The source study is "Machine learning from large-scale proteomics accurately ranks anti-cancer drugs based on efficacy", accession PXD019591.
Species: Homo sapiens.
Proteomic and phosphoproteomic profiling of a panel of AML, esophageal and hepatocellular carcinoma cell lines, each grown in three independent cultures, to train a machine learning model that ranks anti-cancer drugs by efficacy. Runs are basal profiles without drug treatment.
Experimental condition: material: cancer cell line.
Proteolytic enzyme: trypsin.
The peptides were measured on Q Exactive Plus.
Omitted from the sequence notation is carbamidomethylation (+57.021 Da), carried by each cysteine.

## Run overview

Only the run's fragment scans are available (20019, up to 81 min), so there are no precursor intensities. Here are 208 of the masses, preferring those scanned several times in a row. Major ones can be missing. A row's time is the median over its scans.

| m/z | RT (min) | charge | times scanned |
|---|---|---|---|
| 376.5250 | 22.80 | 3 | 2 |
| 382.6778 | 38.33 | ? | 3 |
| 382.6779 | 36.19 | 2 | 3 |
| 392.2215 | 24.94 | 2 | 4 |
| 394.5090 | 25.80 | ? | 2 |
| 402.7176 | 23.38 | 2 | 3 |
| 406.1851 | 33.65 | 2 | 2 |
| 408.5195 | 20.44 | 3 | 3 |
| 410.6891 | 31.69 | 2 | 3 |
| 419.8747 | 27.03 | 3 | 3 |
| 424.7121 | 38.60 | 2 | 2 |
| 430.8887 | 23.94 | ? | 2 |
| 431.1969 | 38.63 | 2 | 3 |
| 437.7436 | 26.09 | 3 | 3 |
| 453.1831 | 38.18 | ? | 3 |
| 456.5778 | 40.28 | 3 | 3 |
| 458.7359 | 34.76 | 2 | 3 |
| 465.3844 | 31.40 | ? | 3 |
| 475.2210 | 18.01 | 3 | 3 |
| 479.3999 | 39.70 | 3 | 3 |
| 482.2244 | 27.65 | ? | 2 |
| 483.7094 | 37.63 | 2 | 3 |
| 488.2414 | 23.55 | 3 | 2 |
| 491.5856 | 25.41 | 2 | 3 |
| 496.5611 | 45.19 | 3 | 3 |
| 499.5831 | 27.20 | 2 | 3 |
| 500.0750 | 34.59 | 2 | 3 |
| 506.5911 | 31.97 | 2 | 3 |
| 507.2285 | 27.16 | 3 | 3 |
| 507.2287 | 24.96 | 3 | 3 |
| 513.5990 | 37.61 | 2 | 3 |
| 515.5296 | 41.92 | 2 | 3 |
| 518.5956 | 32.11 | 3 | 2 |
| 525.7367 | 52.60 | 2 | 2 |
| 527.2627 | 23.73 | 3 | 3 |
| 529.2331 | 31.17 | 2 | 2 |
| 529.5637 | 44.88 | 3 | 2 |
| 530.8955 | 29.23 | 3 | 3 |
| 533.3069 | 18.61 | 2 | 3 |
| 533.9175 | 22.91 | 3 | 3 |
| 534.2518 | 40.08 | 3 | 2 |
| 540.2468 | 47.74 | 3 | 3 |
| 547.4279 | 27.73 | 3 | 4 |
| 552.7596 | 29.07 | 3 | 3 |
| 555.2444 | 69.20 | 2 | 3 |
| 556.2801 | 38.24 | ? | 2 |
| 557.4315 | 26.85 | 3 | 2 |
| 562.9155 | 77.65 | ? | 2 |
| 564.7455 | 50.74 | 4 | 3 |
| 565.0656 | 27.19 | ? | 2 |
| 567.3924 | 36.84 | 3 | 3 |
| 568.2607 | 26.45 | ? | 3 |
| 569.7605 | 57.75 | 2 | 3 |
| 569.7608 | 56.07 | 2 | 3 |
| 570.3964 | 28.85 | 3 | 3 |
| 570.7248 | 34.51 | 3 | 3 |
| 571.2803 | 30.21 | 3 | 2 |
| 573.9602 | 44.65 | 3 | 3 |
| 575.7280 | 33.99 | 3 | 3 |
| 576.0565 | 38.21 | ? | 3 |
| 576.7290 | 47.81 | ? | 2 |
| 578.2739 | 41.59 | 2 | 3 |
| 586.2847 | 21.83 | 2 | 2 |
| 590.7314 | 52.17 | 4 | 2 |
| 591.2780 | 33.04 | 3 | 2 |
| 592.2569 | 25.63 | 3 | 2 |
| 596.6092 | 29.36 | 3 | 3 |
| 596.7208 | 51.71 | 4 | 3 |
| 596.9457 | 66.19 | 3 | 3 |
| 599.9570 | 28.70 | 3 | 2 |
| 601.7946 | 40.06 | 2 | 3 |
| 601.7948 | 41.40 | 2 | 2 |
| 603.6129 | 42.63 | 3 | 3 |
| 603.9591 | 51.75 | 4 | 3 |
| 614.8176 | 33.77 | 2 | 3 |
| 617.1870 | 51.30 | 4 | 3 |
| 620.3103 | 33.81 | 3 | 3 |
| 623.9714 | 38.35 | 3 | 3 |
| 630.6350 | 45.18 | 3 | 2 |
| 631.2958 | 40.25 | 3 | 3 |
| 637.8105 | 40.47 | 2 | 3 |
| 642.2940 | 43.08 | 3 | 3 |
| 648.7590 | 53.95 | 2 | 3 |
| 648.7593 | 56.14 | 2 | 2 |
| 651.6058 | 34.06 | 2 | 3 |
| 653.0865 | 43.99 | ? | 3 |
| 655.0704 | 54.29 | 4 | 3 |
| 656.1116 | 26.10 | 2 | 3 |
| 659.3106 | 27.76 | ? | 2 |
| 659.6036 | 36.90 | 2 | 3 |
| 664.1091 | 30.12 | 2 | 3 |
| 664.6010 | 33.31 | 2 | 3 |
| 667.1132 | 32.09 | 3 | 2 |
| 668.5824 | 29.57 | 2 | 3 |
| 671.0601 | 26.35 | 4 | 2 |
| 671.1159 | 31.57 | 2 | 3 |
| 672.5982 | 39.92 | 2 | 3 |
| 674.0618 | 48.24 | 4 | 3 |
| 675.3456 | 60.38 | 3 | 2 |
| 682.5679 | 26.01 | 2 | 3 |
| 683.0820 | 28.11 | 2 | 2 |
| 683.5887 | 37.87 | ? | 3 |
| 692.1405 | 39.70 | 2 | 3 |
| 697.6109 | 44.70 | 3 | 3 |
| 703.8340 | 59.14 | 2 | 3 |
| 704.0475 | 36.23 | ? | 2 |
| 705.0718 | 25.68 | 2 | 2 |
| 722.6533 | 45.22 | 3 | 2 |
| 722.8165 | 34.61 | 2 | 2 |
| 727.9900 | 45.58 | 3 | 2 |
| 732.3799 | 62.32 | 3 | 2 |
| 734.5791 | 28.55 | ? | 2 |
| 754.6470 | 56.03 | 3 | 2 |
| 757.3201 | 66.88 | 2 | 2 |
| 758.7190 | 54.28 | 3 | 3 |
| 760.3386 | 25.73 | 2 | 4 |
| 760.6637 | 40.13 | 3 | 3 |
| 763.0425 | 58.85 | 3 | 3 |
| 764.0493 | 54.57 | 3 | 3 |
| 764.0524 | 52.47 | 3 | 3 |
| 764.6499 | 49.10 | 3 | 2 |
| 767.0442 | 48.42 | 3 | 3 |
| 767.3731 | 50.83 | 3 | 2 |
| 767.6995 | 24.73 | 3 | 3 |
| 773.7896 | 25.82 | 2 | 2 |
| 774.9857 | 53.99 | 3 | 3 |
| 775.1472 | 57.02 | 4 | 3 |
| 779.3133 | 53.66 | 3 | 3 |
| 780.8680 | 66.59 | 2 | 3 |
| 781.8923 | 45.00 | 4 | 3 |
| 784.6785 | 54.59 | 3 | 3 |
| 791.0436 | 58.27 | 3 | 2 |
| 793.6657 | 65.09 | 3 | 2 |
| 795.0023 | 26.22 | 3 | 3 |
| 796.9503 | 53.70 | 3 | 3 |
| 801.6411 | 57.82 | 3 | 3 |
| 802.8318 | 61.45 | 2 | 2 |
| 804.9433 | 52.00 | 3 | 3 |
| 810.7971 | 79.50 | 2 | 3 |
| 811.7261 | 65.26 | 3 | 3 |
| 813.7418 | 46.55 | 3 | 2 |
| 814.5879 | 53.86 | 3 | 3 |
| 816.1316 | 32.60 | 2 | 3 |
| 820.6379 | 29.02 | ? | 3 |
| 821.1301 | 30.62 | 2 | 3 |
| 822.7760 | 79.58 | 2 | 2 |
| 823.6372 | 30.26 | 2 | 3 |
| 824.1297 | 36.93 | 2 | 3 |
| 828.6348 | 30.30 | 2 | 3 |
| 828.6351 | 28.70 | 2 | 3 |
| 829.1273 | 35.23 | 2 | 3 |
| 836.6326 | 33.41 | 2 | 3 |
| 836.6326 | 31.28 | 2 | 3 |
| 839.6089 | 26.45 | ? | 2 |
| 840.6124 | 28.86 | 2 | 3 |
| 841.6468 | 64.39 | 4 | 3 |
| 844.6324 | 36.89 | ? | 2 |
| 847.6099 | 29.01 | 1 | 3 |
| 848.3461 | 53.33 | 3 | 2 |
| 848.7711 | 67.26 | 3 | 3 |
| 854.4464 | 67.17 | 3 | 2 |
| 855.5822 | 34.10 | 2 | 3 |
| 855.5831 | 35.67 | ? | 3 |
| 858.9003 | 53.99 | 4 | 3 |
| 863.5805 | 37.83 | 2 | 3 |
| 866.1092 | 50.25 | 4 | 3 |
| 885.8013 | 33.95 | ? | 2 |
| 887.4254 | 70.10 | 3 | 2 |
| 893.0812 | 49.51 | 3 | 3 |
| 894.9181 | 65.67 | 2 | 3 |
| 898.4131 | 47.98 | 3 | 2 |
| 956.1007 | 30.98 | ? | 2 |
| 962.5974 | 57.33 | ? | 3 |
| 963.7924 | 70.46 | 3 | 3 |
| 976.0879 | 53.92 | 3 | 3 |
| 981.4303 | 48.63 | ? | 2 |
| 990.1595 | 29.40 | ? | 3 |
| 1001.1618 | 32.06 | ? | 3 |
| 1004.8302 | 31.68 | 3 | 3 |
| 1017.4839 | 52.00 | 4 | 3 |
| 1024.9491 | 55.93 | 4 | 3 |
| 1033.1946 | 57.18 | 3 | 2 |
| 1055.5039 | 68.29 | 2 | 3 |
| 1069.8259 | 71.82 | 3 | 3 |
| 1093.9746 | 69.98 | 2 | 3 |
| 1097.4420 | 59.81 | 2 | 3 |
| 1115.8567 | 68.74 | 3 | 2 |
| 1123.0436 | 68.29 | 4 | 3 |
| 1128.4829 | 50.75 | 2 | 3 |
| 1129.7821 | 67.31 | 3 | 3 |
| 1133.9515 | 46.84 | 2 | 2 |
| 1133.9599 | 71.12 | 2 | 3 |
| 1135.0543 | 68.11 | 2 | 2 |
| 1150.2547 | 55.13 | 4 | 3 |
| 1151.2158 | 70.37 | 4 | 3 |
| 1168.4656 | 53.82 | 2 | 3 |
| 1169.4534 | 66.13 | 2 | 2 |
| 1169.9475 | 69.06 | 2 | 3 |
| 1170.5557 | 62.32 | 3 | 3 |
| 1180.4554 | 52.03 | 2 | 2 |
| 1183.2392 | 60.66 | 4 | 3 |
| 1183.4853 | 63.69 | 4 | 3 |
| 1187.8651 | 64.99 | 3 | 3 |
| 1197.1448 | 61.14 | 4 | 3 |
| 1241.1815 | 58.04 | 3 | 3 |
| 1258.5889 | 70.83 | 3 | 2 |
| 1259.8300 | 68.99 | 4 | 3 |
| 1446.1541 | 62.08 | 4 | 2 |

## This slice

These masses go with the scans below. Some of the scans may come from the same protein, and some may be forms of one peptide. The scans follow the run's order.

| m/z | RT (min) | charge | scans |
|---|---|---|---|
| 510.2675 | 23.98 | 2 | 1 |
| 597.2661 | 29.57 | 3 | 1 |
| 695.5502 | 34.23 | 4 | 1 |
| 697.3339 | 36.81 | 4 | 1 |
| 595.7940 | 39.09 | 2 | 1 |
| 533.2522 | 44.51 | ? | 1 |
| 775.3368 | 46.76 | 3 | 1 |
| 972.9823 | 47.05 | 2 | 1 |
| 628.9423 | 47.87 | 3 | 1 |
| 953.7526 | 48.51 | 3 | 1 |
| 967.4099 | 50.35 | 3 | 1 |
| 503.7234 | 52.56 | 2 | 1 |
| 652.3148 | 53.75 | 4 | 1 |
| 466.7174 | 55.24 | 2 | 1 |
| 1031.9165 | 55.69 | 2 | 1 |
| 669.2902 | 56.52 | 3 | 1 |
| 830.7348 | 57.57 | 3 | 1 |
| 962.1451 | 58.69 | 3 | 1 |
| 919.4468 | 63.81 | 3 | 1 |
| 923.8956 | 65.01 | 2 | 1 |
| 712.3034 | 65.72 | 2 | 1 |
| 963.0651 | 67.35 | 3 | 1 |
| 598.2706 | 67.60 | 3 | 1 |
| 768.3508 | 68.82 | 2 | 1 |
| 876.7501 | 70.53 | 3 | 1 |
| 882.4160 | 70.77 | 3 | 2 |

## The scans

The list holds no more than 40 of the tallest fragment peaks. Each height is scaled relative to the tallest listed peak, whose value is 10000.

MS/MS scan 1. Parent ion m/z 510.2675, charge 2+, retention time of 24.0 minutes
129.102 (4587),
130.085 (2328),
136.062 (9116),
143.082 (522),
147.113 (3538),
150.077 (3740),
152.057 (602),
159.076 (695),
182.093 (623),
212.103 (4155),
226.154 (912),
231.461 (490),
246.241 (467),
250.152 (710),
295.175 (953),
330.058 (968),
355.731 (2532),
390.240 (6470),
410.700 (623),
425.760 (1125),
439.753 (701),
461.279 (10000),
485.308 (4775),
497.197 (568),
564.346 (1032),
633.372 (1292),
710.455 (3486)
Call: unidentified

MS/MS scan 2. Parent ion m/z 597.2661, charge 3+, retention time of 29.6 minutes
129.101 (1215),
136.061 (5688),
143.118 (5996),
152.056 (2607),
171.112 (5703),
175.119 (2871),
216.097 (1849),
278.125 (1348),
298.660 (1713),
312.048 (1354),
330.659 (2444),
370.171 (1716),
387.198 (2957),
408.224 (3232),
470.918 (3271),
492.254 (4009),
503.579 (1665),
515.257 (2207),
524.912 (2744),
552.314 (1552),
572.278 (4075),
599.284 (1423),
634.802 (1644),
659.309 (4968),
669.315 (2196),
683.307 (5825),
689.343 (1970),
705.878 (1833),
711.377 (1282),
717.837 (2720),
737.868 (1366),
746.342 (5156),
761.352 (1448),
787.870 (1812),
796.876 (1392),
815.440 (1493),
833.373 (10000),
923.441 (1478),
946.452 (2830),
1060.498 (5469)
Call: VASPS[Phospho]AHNISSSGGAPDR, very likely; VAS[Phospho]PSAHNISSSGGAPDR, long shot
Peak identities under the best match: a2 at 143.118, b2 at 171.112, y1 at 175.119, y3-NH3 at 370.171, y3 at 387.198, y5 at 515.257, y6 at 572.278, y12^2 at 599.284, y13^2 at 634.802, y7 at 659.309, y14-H3PO4^2 at 669.315, y15-H3PO4^2 at 717.837, y8 at 746.342, y16-H3PO4^2 at 761.352, y17-H3PO4^2 at 796.876, y9 at 833.373, y10 at 946.452, y11 at 1060.498

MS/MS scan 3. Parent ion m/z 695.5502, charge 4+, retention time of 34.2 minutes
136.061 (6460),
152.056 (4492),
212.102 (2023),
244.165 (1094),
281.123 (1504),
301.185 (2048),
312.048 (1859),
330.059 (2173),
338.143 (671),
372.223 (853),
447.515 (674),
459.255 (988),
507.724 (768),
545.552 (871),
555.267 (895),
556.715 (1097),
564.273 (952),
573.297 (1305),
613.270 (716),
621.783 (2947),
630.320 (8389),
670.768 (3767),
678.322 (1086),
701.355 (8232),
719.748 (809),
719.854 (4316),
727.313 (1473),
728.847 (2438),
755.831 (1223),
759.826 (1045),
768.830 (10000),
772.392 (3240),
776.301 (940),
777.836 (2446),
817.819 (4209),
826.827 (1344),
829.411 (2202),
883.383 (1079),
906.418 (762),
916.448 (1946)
Call: SRS[Phospho]HTS[Phospho]EGAHLDITPNSGAAGNSAGPK, long shot; S[Phospho]RS[Phospho]HTSEGAHLDITPNSGAAGNSAGPK, long shot; S[Phospho]RSHTS[Phospho]EGAHLDITPNSGAAGNSAGPK, long shot; SRSHT[Phospho]S[Phospho]EGAHLDITPNSGAAGNSAGPK, long shot
Peak identities under the best match: internal-PN at 212.102, y2 at 244.165, y3 at 301.185, y4 at 372.223, y5 at 459.255, y13-H2O^2 at 555.267, b10-H3PO4^2 at 556.715, y13^2 at 564.273, y6 at 573.297, y7 at 630.320, b12-H3PO4^2 at 670.768, y8 at 701.355, y16-H2O^2 at 719.854, b13-H3PO4^2 at 727.313, y16^2 at 728.847, y9 at 772.392, b13^2 at 776.301, b14-H3PO4^2 at 777.836, b14-H2O^2 at 817.819, b14^2 at 826.827, y10 at 829.411, b16-H3PO4^2 at 883.383, y11 at 916.448

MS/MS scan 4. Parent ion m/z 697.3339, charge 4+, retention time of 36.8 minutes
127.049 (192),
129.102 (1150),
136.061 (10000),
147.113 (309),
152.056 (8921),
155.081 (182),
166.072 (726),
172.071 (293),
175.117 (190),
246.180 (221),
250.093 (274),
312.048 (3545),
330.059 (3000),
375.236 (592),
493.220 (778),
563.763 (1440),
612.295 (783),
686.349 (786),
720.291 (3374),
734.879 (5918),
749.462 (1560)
Call: GNEEKPAS[Phospho]PSAAVPPGTDHDPHGLVVK, toss-up; GNEEKPASPS[Phospho]AAVPPGTDHDPHGLVVK, long shot
Peak identities under the best match: y1-H2O at 129.102, y1 at 147.113, b2 at 172.071, y2 at 246.180, y7^2 at 375.236, y13^2 at 686.349, y14^2 at 734.879, y7 at 749.462

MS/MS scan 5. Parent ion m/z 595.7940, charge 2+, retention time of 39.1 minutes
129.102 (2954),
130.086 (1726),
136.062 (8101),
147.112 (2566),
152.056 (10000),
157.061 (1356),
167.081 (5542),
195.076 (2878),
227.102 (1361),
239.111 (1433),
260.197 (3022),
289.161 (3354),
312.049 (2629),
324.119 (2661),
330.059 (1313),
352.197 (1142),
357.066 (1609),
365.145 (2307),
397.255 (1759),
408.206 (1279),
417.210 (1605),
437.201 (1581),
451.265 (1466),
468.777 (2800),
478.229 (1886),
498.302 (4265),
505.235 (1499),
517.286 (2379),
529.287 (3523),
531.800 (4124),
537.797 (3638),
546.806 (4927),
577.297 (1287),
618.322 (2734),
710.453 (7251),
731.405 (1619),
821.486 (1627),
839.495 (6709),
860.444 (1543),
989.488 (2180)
Call: SS[Phospho]PELVTHLK, toss-up; S[Phospho]SPELVTHLK, toss-up
Peak identities under the best match: y1-H2O at 129.102, y1-NH3 at 130.086, y1 at 147.112, b2-H3PO4 at 157.061, y2 at 260.197, internal-THL at 352.197, y3 at 397.255, b8-H3PO4^2 at 417.210, internal-LVTH at 451.265, y8^2 at 468.777, y4 at 498.302, p-H3PO4^2 at 546.806, y6 at 710.453, y7-H2O at 821.486, y7 at 839.495

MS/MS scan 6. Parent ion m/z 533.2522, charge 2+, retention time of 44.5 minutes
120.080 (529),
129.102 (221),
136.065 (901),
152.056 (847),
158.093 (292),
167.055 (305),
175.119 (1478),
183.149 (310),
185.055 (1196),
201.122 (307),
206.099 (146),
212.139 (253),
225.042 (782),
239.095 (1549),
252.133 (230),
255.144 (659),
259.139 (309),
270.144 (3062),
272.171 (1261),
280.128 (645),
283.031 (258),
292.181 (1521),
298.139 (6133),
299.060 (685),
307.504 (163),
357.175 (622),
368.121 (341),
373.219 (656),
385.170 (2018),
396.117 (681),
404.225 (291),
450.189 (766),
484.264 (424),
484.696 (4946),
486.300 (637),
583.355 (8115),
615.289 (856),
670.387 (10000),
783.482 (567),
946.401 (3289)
Call: S[Phospho]DISPLTPR, near certain
Peak identities: y1-NH3 at 158.093, y1 at 175.119, b2-H3PO4 at 185.055, internal-IS at 201.122, y2-NH3 at 255.144, y2 at 272.171, b2 at 283.031, y5^2 at 292.181, b3-H3PO4 at 298.139, a3 at 368.121, y3 at 373.219, b4-H3PO4 at 385.170, b3 at 396.117, p-H3PO4^2 at 484.264, y4 at 486.300, y5 at 583.355, y6 at 670.387

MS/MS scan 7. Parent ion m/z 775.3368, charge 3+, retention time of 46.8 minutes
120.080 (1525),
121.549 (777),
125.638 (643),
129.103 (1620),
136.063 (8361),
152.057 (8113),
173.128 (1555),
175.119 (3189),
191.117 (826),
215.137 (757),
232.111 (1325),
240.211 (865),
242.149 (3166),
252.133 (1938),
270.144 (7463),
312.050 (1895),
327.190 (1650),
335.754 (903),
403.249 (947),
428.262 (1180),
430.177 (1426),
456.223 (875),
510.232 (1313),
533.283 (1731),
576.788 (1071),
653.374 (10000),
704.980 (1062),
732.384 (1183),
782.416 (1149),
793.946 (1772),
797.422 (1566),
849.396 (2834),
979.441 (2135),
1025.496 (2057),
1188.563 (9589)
Call: S[Phospho]SLCVN[Deamidated]GSHIYNEEPQGPVR, very likely
Peak identities: y1 at 175.119, b3-H3PO4 at 270.144, y6^2 at 327.190, y4 at 428.262, b4-H3PO4 at 430.177, y6 at 653.374, y7 at 782.416, y15^2 at 849.396, y9 at 1025.496, y10 at 1188.563

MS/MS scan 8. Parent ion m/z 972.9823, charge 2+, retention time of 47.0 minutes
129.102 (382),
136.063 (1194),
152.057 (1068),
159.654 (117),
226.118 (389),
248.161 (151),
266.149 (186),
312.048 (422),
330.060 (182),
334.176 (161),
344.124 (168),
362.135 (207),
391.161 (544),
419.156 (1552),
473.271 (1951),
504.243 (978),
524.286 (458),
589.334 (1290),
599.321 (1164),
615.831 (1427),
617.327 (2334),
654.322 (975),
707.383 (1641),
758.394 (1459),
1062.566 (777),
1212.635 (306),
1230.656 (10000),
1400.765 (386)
Call: IS[Phospho]TYGLPAGGIQPHPQTK, toss-up; IST[Phospho]YGLPAGGIQPHPQTK, long shot
Peak identities under the best match: y1-H2O at 129.102, internal-QP at 226.118, y2 at 248.161, internal-YGL at 334.176, y4 at 473.271, b5-H3PO4 at 504.243, internal-PAGGIQ at 524.286, y12^2 at 615.831, b6-H3PO4 at 617.327, y6 at 707.383, y10 at 1062.566, y12-H2O at 1212.635, y12 at 1230.656, y14 at 1400.765

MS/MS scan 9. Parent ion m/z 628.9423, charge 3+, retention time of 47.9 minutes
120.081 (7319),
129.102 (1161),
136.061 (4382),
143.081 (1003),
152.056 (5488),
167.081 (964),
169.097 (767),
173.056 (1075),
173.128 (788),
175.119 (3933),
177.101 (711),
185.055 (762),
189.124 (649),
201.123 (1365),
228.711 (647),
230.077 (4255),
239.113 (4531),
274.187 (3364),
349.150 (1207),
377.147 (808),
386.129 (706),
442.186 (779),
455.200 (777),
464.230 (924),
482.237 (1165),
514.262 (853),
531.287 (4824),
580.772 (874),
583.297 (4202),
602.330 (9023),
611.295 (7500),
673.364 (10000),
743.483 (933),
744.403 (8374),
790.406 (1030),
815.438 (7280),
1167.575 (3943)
Call: DGGFSSPS[Phospho]PSAAAAAQEVR, toss-up; DGGFSS[Phospho]PSPSAAAAAQEVR, long shot; DGGFSSPSPS[Phospho]AAAAAQEVR, long shot; DGGFS[Phospho]SPSPSAAAAAQEVR, long shot
Peak identities under the best match: immonium F at 120.081, internal-AA at 143.081, b2 at 173.056, y1 at 175.119, b3 at 230.077, y2 at 274.187, a4 at 349.150, b4 at 377.147, y4-NH3 at 514.262, y4 at 531.287, y5 at 602.330, y6 at 673.364, y7 at 744.403, y8 at 815.438

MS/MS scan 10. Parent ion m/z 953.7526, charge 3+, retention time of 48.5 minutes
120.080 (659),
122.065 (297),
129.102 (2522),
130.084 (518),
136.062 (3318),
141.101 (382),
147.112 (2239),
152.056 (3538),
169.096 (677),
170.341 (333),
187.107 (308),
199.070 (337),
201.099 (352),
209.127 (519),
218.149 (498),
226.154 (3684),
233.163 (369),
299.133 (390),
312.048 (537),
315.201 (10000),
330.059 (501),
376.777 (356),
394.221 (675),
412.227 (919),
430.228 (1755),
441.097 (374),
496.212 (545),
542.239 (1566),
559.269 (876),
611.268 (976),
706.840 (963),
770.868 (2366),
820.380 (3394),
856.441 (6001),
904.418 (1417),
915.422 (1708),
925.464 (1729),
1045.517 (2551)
Call: KPWTCFPKPSNS[Phospho]QPTS[Phospho]PSLEDPAK, toss-up; KPWTCFPKPS[Phospho]NSQPTS[Phospho]PSLEDPAK, toss-up
Peak identities under the best match: immonium F at 120.080, y1-H2O at 129.102, y1-NH3 at 130.084, internal-PA-CO at 141.101, y1 at 147.112, internal-PA at 169.096, b2-NH3 at 209.127, y2 at 218.149, b2 at 226.154, internal-PSN at 299.133, y3 at 315.201, b3-H2O at 394.221, b3 at 412.227, y4 at 430.228, y5-NH3 at 542.239, y5 at 559.269, y11^2 at 611.268, b12-H3PO4^2 at 706.840, b13-H3PO4^2 at 770.868, b6 at 820.380, y8 at 856.441, y9-H3PO4 at 925.464, b8 at 1045.517

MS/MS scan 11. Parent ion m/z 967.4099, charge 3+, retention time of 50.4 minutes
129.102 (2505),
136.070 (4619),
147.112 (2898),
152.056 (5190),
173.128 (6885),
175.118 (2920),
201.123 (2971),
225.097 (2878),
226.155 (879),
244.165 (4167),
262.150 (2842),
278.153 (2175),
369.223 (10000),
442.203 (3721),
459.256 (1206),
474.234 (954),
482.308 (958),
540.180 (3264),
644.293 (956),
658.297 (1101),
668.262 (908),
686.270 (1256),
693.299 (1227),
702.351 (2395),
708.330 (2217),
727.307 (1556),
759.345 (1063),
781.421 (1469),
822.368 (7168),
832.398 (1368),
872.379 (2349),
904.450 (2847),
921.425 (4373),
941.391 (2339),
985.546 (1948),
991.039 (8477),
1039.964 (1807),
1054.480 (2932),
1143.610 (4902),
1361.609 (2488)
Call: SHSESASPSALSSS[Phospho]PNNLS[Phospho]PTGWSQPK, toss-up; SHSESASPSALSSSPNNLS[Phospho]PT[Phospho]GWSQPK, long shot; SHSESASPSALSS[Phospho]SPNNLS[Phospho]PTGWSQPK, long shot; SHSESASPSALS[Phospho]SSPNNLS[Phospho]PTGWSQPK, long shot
Peak identities under the best match: y1-H2O at 129.102, y1 at 147.112, b2 at 225.097, y2-H2O at 226.155, y2 at 244.165, y4 at 459.256, b7-H2O at 668.262, b7 at 686.270, y6 at 702.351, b10 at 941.391, b11 at 1054.480

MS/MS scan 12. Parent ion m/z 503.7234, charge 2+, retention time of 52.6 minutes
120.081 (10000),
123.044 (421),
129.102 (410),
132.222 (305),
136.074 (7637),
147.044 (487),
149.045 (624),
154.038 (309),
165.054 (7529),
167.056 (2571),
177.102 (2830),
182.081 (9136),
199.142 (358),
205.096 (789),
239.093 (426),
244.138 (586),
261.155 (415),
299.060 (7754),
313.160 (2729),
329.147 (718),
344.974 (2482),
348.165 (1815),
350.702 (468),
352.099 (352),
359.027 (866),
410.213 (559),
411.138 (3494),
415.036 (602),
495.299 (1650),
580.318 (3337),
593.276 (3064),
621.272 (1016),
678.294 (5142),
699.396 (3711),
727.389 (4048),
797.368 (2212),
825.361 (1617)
Call: SRS[Phospho]PLGFY, near certain
Peak identities: immonium F at 120.081, immonium Y at 136.074, internal-GF-CO at 177.102, y1 at 182.081, internal-GF at 205.096, b2 at 244.138, b3-H3PO4 at 313.160, y2 at 329.147, b4-H3PO4 at 410.213, b3 at 411.138, b6-H3PO4 at 580.318, a5 at 593.276, b5 at 621.272, b6 at 678.294, b7-H3PO4 at 727.389, a7 at 797.368, b7 at 825.361

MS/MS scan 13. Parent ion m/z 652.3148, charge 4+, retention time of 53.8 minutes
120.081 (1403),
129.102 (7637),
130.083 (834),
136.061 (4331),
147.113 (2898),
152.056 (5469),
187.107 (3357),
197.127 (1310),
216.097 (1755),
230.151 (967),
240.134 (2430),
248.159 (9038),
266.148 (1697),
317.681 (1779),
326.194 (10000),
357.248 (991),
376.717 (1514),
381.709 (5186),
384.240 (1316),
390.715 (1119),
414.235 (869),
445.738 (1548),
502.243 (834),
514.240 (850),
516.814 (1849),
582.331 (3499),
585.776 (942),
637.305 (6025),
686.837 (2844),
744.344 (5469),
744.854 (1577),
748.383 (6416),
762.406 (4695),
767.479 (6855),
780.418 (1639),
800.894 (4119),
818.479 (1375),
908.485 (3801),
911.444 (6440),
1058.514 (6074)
Call: KLGDVS[Phospho]PTQIDVSQFGSFKEDTK, near certain
Peak identities: immonium F at 120.081, y1-H2O at 129.102, y1 at 147.113, internal-VS at 187.107, internal-SQ at 216.097, y2-H2O at 230.151, y2 at 248.159, b8-H3PO4^2 at 390.715, b4 at 414.235, y11^2 at 637.305, y12^2 at 686.837, y13^2 at 744.344, b8-H3PO4 at 780.418, y14^2 at 800.894, b9-H3PO4 at 908.485, y8 at 911.444, y9 at 1058.514

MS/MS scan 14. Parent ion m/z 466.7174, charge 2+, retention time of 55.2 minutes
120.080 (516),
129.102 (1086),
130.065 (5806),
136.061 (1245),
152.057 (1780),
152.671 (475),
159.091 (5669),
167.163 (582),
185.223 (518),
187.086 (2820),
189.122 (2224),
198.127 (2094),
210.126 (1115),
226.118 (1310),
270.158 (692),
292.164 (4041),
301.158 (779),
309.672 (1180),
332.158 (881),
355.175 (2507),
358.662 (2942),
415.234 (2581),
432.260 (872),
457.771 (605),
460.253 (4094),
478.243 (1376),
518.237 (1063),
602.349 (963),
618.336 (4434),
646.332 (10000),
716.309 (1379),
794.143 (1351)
Call: KYS[Phospho]VWIG, near certain
Peak identities: immonium W at 159.091, y2 at 189.122, b2 at 292.164, b4-H3PO4 at 460.253, b5-H3PO4 at 646.332

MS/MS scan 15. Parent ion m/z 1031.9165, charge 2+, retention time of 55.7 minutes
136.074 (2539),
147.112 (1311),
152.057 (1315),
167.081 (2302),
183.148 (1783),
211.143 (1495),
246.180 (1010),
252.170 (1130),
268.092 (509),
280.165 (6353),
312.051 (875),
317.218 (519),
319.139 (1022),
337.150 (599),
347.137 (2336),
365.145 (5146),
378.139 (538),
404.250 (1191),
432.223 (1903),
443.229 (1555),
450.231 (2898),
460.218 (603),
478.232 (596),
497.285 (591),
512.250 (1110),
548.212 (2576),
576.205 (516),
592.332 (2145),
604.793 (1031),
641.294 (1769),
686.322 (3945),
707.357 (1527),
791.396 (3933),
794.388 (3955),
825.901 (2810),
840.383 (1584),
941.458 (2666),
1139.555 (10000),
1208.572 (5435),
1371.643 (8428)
Call: ESS[Phospho]PLYS[Phospho]PTFSDSTSAVK, likely; ES[Phospho]SPLYS[Phospho]PTFSDSTSAVK, long shot
Peak identities under the best match: immonium Y at 136.074, y1 at 147.112, internal-PL-CO at 183.148, internal-PL at 211.143, y2 at 246.180, y3 at 317.218, internal-S[Phospho]PL at 378.139, y4 at 404.250, b5-H2O at 576.205, y6 at 592.332, y12-H3PO4^2 at 604.793, y13-H3PO4^2 at 686.322, y7 at 707.357, y15-H3PO4^2 at 791.396, y8 at 794.388, y15^2 at 840.383, y9 at 941.458, y11 at 1139.555, y12-H3PO4 at 1208.572, y13-H3PO4 at 1371.643

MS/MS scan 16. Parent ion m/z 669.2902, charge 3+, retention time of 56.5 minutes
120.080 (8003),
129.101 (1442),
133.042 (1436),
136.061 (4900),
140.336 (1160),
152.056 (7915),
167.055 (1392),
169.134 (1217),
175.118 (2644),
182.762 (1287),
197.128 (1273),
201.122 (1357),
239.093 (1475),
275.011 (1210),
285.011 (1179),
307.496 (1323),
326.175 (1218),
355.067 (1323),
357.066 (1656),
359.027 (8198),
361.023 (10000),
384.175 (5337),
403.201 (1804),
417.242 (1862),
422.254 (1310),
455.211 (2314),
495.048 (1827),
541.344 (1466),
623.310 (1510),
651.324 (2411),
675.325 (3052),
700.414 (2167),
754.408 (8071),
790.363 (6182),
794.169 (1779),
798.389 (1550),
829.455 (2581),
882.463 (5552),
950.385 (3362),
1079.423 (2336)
Call: RLS[Phospho]TIFEECDEELER, likely; RLST[Phospho]IFEECDEELER, long shot
Peak identities under the best match: immonium F at 120.080, immonium C(cam) at 133.042, y1 at 175.118, y3 at 417.242, b7-H2O^2 at 455.211, b5 at 651.324, y5 at 675.325, b6-H3PO4 at 700.414, y6 at 790.363, b6 at 798.389, b7-H3PO4 at 829.455, y7 at 950.385, y8 at 1079.423

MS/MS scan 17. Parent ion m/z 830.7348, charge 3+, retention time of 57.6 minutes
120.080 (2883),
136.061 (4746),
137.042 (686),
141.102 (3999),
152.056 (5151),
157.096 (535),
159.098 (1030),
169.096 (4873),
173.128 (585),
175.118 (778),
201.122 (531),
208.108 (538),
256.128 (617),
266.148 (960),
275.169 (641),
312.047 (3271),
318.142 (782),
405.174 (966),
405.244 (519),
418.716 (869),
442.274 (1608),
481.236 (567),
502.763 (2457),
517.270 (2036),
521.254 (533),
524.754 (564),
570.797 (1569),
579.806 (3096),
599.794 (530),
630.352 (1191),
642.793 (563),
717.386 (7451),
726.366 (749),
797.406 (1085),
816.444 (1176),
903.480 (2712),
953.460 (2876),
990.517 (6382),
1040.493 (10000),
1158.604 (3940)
Call: APPPLSFSSS[Phospho]PPSPASSVSLNQGAK, toss-up; APPPLSFSSSPPS[Phospho]PASSVSLNQGAK, long shot; APPPLSFSS[Phospho]SPPSPASSVSLNQGAK, long shot; APPPLS[Phospho]FSSSPPSPASSVSLNQGAK, long shot
Peak identities under the best match: immonium F at 120.080, a2 at 141.102, b2 at 169.096, y2-NH3 at 201.122, internal-SPA at 256.128, b3 at 266.148, y3 at 275.169, internal-PPPL at 405.244, y5 at 517.270, y12-H2O^2 at 570.797, y12^2 at 579.806, y6 at 630.352, y7 at 717.386, b8 at 797.406, y8 at 816.444, y9 at 903.480, b10-H3PO4 at 953.460, y10 at 990.517, y12 at 1158.604

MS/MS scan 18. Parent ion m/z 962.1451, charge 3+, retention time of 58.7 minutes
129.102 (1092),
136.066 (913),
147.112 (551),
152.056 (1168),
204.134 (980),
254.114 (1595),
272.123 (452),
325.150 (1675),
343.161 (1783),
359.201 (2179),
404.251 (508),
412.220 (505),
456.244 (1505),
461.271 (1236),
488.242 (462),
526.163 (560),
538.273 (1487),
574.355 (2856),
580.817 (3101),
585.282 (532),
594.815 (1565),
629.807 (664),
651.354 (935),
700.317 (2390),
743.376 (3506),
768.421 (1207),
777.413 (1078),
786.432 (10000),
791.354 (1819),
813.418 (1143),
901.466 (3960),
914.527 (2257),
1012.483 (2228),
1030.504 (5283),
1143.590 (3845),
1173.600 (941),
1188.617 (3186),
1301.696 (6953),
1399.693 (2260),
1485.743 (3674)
Call: KKYDLES[Phospho]ASAILPSSAIEDPDLGSLGK, toss-up; KKYDLESAS[Phospho]AILPSSAIEDPDLGSLGK, toss-up
Peak identities under the best match: b2^2 at 129.102, y1 at 147.112, y2 at 204.134, internal-PSS-H2O at 254.114, internal-PSS at 272.123, internal-PSSA at 343.161, y4 at 404.251, internal-PSSAI at 456.244, y5 at 461.271, b10-H3PO4^2 at 538.273, y6 at 574.355, b11-H3PO4^2 at 594.815, b12-H3PO4^2 at 651.354, y15^2 at 743.376, y8-H2O at 768.421, b6 at 777.413, y8 at 786.432, y9 at 901.466, y10 at 1030.504, y11 at 1143.590, b11-H3PO4 at 1188.617, b12-H3PO4 at 1301.696, b12 at 1399.693, y15 at 1485.743

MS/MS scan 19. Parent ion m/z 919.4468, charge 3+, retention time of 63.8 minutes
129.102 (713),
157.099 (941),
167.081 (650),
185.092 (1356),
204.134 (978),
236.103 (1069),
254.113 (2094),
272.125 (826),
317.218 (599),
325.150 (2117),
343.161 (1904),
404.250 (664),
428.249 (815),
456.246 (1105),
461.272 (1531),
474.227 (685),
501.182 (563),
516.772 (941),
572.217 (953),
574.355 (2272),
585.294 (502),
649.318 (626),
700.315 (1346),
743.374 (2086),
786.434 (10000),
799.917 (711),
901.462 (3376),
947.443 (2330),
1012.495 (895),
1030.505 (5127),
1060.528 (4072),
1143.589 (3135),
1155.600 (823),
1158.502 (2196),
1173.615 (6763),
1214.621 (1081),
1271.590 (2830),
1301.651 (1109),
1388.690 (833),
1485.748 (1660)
Call: KYDLES[Phospho]ASAILPSSAIEDPDLGSLGK, toss-up; KYDLESAS[Phospho]AILPSSAIEDPDLGSLGK, toss-up
Peak identities under the best match: y1-H2O at 129.102, internal-PS-H2O at 167.081, internal-PS at 185.092, y2 at 204.134, internal-PSS-H2O at 254.113, internal-PSS at 272.125, y3 at 317.218, internal-PSSA at 343.161, y4 at 404.250, internal-PSSAI at 456.246, y5 at 461.272, b9-H3PO4^2 at 474.227, y6 at 574.355, b5 at 649.318, y15^2 at 743.374, y8 at 786.434, y16^2 at 799.917, y9 at 901.462, b9-H3PO4 at 947.443, y10-H2O at 1012.495, y10 at 1030.505, b10-H3PO4 at 1060.528, y11 at 1143.589, b10 at 1158.502, b11-H3PO4 at 1173.615, y12 at 1214.621, b11 at 1271.590, y13 at 1301.651, y14 at 1388.690, y15 at 1485.748

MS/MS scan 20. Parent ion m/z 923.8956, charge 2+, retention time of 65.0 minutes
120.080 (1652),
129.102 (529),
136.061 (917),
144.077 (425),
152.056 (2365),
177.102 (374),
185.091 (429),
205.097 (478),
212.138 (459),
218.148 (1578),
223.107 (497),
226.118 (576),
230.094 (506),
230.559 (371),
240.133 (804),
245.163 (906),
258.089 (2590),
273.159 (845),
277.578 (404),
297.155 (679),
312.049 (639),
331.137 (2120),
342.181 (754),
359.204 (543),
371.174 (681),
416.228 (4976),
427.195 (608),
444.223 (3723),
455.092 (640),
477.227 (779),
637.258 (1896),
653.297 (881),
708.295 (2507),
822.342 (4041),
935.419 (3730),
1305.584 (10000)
Call: GFGS[Phospho]LPCILNACSGDAK, near certain
Peak identities: immonium F at 120.080, y1-H2O at 129.102, a2 at 177.102, b2 at 205.097, y2 at 218.148, internal-PC-CO at 230.094, internal-PC at 258.089, b4-H3PO4 at 331.137, internal-LPC at 371.174, b5-H3PO4 at 444.223, y5 at 477.227, y6 at 637.258, y12^2 at 653.297, y7 at 708.295, y8 at 822.342, y9 at 935.419, y12 at 1305.584

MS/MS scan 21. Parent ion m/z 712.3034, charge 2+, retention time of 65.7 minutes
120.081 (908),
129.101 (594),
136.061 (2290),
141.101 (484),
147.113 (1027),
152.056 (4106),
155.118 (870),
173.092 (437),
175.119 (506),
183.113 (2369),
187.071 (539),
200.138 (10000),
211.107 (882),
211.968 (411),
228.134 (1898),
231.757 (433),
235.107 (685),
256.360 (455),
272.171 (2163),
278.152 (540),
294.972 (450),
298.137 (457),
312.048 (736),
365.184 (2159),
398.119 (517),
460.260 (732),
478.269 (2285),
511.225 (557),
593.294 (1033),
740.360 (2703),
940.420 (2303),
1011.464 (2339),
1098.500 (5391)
Call: NLSAS[Phospho]MFDLSMK, near certain
Peak identities: immonium F at 120.081, y1-H2O at 129.101, y1 at 147.113, a2 at 200.138, b2-NH3 at 211.107, b2 at 228.134, y2 at 278.152, b3-NH3 at 298.137, y3 at 365.184, y4-H2O at 460.260, y4 at 478.269, y5 at 593.294, y6 at 740.360, y8-H3PO4 at 940.420, y9-H3PO4 at 1011.464, y10-H3PO4 at 1098.500

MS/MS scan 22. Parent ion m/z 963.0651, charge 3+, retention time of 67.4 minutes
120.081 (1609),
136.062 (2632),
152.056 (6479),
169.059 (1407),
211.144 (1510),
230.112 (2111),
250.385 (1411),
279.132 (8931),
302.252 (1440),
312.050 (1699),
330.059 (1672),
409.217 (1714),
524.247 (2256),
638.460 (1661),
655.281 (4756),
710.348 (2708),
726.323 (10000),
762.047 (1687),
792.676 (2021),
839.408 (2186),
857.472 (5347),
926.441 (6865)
Call: SEQSSMSIEFGQES[Phospho]PEQSLAMDFSR, toss-up; S[Phospho]EQSSMSIEFGQESPEQSLAMDFSR, long shot; SEQS[Phospho]SMSIEFGQESPEQSLAMDFSR, long shot; SEQSS[Phospho]MSIEFGQESPEQSLAMDFSR, long shot
Peak identities under the best match: immonium F at 120.081, y3 at 409.217, y4 at 524.247, y5 at 655.281, y6 at 726.323, y7 at 839.408, y8 at 926.441

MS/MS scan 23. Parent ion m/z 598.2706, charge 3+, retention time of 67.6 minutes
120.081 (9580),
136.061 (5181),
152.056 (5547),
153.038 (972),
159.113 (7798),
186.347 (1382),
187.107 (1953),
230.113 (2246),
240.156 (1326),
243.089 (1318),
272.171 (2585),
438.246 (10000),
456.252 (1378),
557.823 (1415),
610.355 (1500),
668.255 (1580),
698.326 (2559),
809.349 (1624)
Call: SVFTSSLFQMEPS[Phospho]PR, very likely
Peak identities: immonium F at 120.081, a2 at 159.113, b2 at 187.107, y2 at 272.171, y4-H3PO4 at 438.246, y6-H3PO4 at 698.326

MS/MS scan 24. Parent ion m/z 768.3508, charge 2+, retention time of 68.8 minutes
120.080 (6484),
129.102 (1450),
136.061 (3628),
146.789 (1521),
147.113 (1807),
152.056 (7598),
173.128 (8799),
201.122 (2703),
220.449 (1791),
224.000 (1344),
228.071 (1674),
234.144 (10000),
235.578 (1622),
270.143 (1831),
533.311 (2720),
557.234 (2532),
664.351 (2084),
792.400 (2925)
Call: SLS[Phospho]TFQQMWISK, likely; SLST[Phospho]FQQMWISK, long shot; S[Phospho]LSTFQQMWISK, long shot
Peak identities under the best match: immonium F at 120.080, y1-H2O at 129.102, y1 at 147.113, a2 at 173.128, b2 at 201.122, y2 at 234.144, b3-H3PO4 at 270.143, y4 at 533.311, y5 at 664.351, y6 at 792.400

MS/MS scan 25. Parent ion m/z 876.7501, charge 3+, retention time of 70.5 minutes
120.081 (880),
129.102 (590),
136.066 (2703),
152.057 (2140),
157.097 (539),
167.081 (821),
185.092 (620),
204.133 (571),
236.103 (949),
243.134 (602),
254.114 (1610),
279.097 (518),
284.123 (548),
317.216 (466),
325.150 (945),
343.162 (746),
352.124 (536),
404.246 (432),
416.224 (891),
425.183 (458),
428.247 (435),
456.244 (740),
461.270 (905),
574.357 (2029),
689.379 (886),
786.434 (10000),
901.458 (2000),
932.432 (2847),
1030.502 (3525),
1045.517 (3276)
Call: YDLES[Phospho]ASAILPSSAIEDPDLGSLGK, toss-up; YDLESAS[Phospho]AILPSSAIEDPDLGSLGK, toss-up
Peak identities under the best match: y1-H2O at 129.102, internal-PS-CO at 157.097, internal-PS-H2O at 167.081, internal-PS at 185.092, y2 at 204.133, internal-LE at 243.134, b2 at 279.097, y3 at 317.216, internal-PSSA at 343.162, y4 at 404.246, internal-PSSAI at 456.244, y5 at 461.270, y6 at 574.357, y7 at 689.379, y8 at 786.434, y9 at 901.458, b9-H3PO4 at 932.432, y10 at 1030.502, b10-H3PO4 at 1045.517

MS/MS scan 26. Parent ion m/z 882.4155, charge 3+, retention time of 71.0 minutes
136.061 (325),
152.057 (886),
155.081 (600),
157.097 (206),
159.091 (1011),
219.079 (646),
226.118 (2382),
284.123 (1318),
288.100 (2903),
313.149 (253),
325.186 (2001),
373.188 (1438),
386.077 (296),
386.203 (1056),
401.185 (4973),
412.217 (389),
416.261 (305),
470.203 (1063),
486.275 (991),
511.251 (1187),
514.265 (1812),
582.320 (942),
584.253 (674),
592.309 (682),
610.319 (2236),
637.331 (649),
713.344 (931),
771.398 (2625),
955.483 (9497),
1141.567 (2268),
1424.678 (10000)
Call: SMS[Phospho]LIPTSPQVPGEWPSPEELGAR, likely; S[Phospho]MSLIPTSPQVPGEWPSPEELGAR, long shot
Peak identities under the best match: internal-PG at 155.081, immonium W at 159.091, b2 at 219.079, internal-PQ at 226.118, internal-PGE at 284.123, b3-H3PO4 at 288.100, internal-SPQ at 313.149, internal-PQV at 325.186, b3 at 386.077, y7^2 at 386.203, b4-H3PO4 at 401.185, internal-SPQV at 412.217, y4 at 416.261, internal-PGEW at 470.203, internal-PTSPQ at 511.251, b5-H3PO4 at 514.265, internal-PTSPQV at 610.319, y7 at 771.398, y9 at 955.483, y10 at 1141.567, y13 at 1424.678

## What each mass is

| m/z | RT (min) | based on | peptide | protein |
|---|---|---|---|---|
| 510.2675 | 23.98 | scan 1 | unknown | - |
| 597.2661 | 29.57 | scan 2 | VASPS[Phospho]AHNISSSGGAPDR (site uncertain) | MARK2 |
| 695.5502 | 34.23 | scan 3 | SRS[Phospho]HTS[Phospho]EGAHLDITPNSGAAGNSAGPK (only a guess) | NDRG1, if the peptide is right |
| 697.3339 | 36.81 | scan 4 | GNEEKPAS[Phospho]PSAAVPPGTDHDPHGLVVK (uncertain) | ARHGAP29, if the peptide is right |
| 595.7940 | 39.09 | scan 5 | SS[Phospho]PELVTHLK (site uncertain) | ARHGAP1 |
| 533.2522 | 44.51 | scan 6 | S[Phospho]DISPLTPR | MAP1B |
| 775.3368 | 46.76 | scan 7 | S[Phospho]SLCVN[Deamidated]GSHIYNEEPQGPVR | RAB11FIP5 |
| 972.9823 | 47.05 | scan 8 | IS[Phospho]TYGLPAGGIQPHPQTK (site uncertain) | CD2AP |
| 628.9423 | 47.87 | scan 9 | DGGFSSPS[Phospho]PSAAAAAQEVR (site uncertain) | CUL4B |
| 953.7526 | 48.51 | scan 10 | KPWTCFPKPSNS[Phospho]QPTS[Phospho]PSLEDPAK (site uncertain) | CGNL1 |
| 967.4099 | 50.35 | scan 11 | SHSESASPSALSSS[Phospho]PNNLS[Phospho]PTGWSQPK (site uncertain) | RAF1 |
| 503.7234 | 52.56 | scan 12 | SRS[Phospho]PLGFY | RBM12B |
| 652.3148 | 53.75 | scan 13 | KLGDVS[Phospho]PTQIDVSQFGSFKEDTK | MAP1B |
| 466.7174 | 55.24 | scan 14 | KYS[Phospho]VWIG | ACTG1 (or a close relative) |
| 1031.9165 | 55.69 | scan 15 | ESS[Phospho]PLYS[Phospho]PTFSDSTSAVK (site uncertain) | MAP1B |
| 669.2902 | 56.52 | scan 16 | RLS[Phospho]TIFEECDEELER (site uncertain) | KIAA1217 |
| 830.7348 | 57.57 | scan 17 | APPPLSFSSS[Phospho]PPSPASSVSLNQGAK (site uncertain) | KIAA1217 |
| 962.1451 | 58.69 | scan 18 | KKYDLES[Phospho]ASAILPSSAIEDPDLGSLGK (site uncertain) | RAB11FIP5 |
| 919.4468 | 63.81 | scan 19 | KYDLES[Phospho]ASAILPSSAIEDPDLGSLGK (site uncertain) | RAB11FIP5 |
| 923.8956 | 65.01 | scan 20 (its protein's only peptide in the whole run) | GFGS[Phospho]LPCILNACSGDAK | SPIRE2 (rests on one peptide) |
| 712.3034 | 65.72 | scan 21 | NLSAS[Phospho]MFDLSMK | RAB11FIP5 |
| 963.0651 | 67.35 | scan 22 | SEQSSMSIEFGQES[Phospho]PEQSLAMDFSR (only a guess) | MAP1B, if the peptide is right |
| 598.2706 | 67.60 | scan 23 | SVFTSSLFQMEPS[Phospho]PR | ARHGAP31 |
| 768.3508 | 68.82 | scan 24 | SLS[Phospho]TFQQMWISK (site uncertain) | ACTG1 (or a close relative) |
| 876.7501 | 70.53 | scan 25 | YDLES[Phospho]ASAILPSSAIEDPDLGSLGK (site uncertain) | RAB11FIP5 |
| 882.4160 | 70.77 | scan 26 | SMS[Phospho]LIPTSPQVPGEWPSPEELGAR (site uncertain) | SAMD4B |

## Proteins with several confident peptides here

- Scans 6, 13 and 15: 3 peptides of Microtubule-associated protein 1B (MAP1B, P46821). These scans cover residues 1496-1518 and 1782-1808 of its 2468 residues. Scan 22 may belong here too.
- Scans 7, 18, 19, 21 and 25: 5 peptides of Rab11 family-interacting protein 5 (RAB11FIP5, Q9BXF6). These scans cover residues 172-183, 201-227 and 334-353 of its 653 residues.
- Scans 14 and 24: 2 peptides of Actin, cytoplasmic 2 (ACTG1, P63261). These scans cover residues 336-342 and 348-359 of its 375 residues. Each could also come from a close relative.
- Scans 16 and 17: 2 peptides of Sickle tail protein homolog (KIAA1217, Q5T5P2). These scans cover residues 1459-1473 and 1887-1911 of its 1943 residues.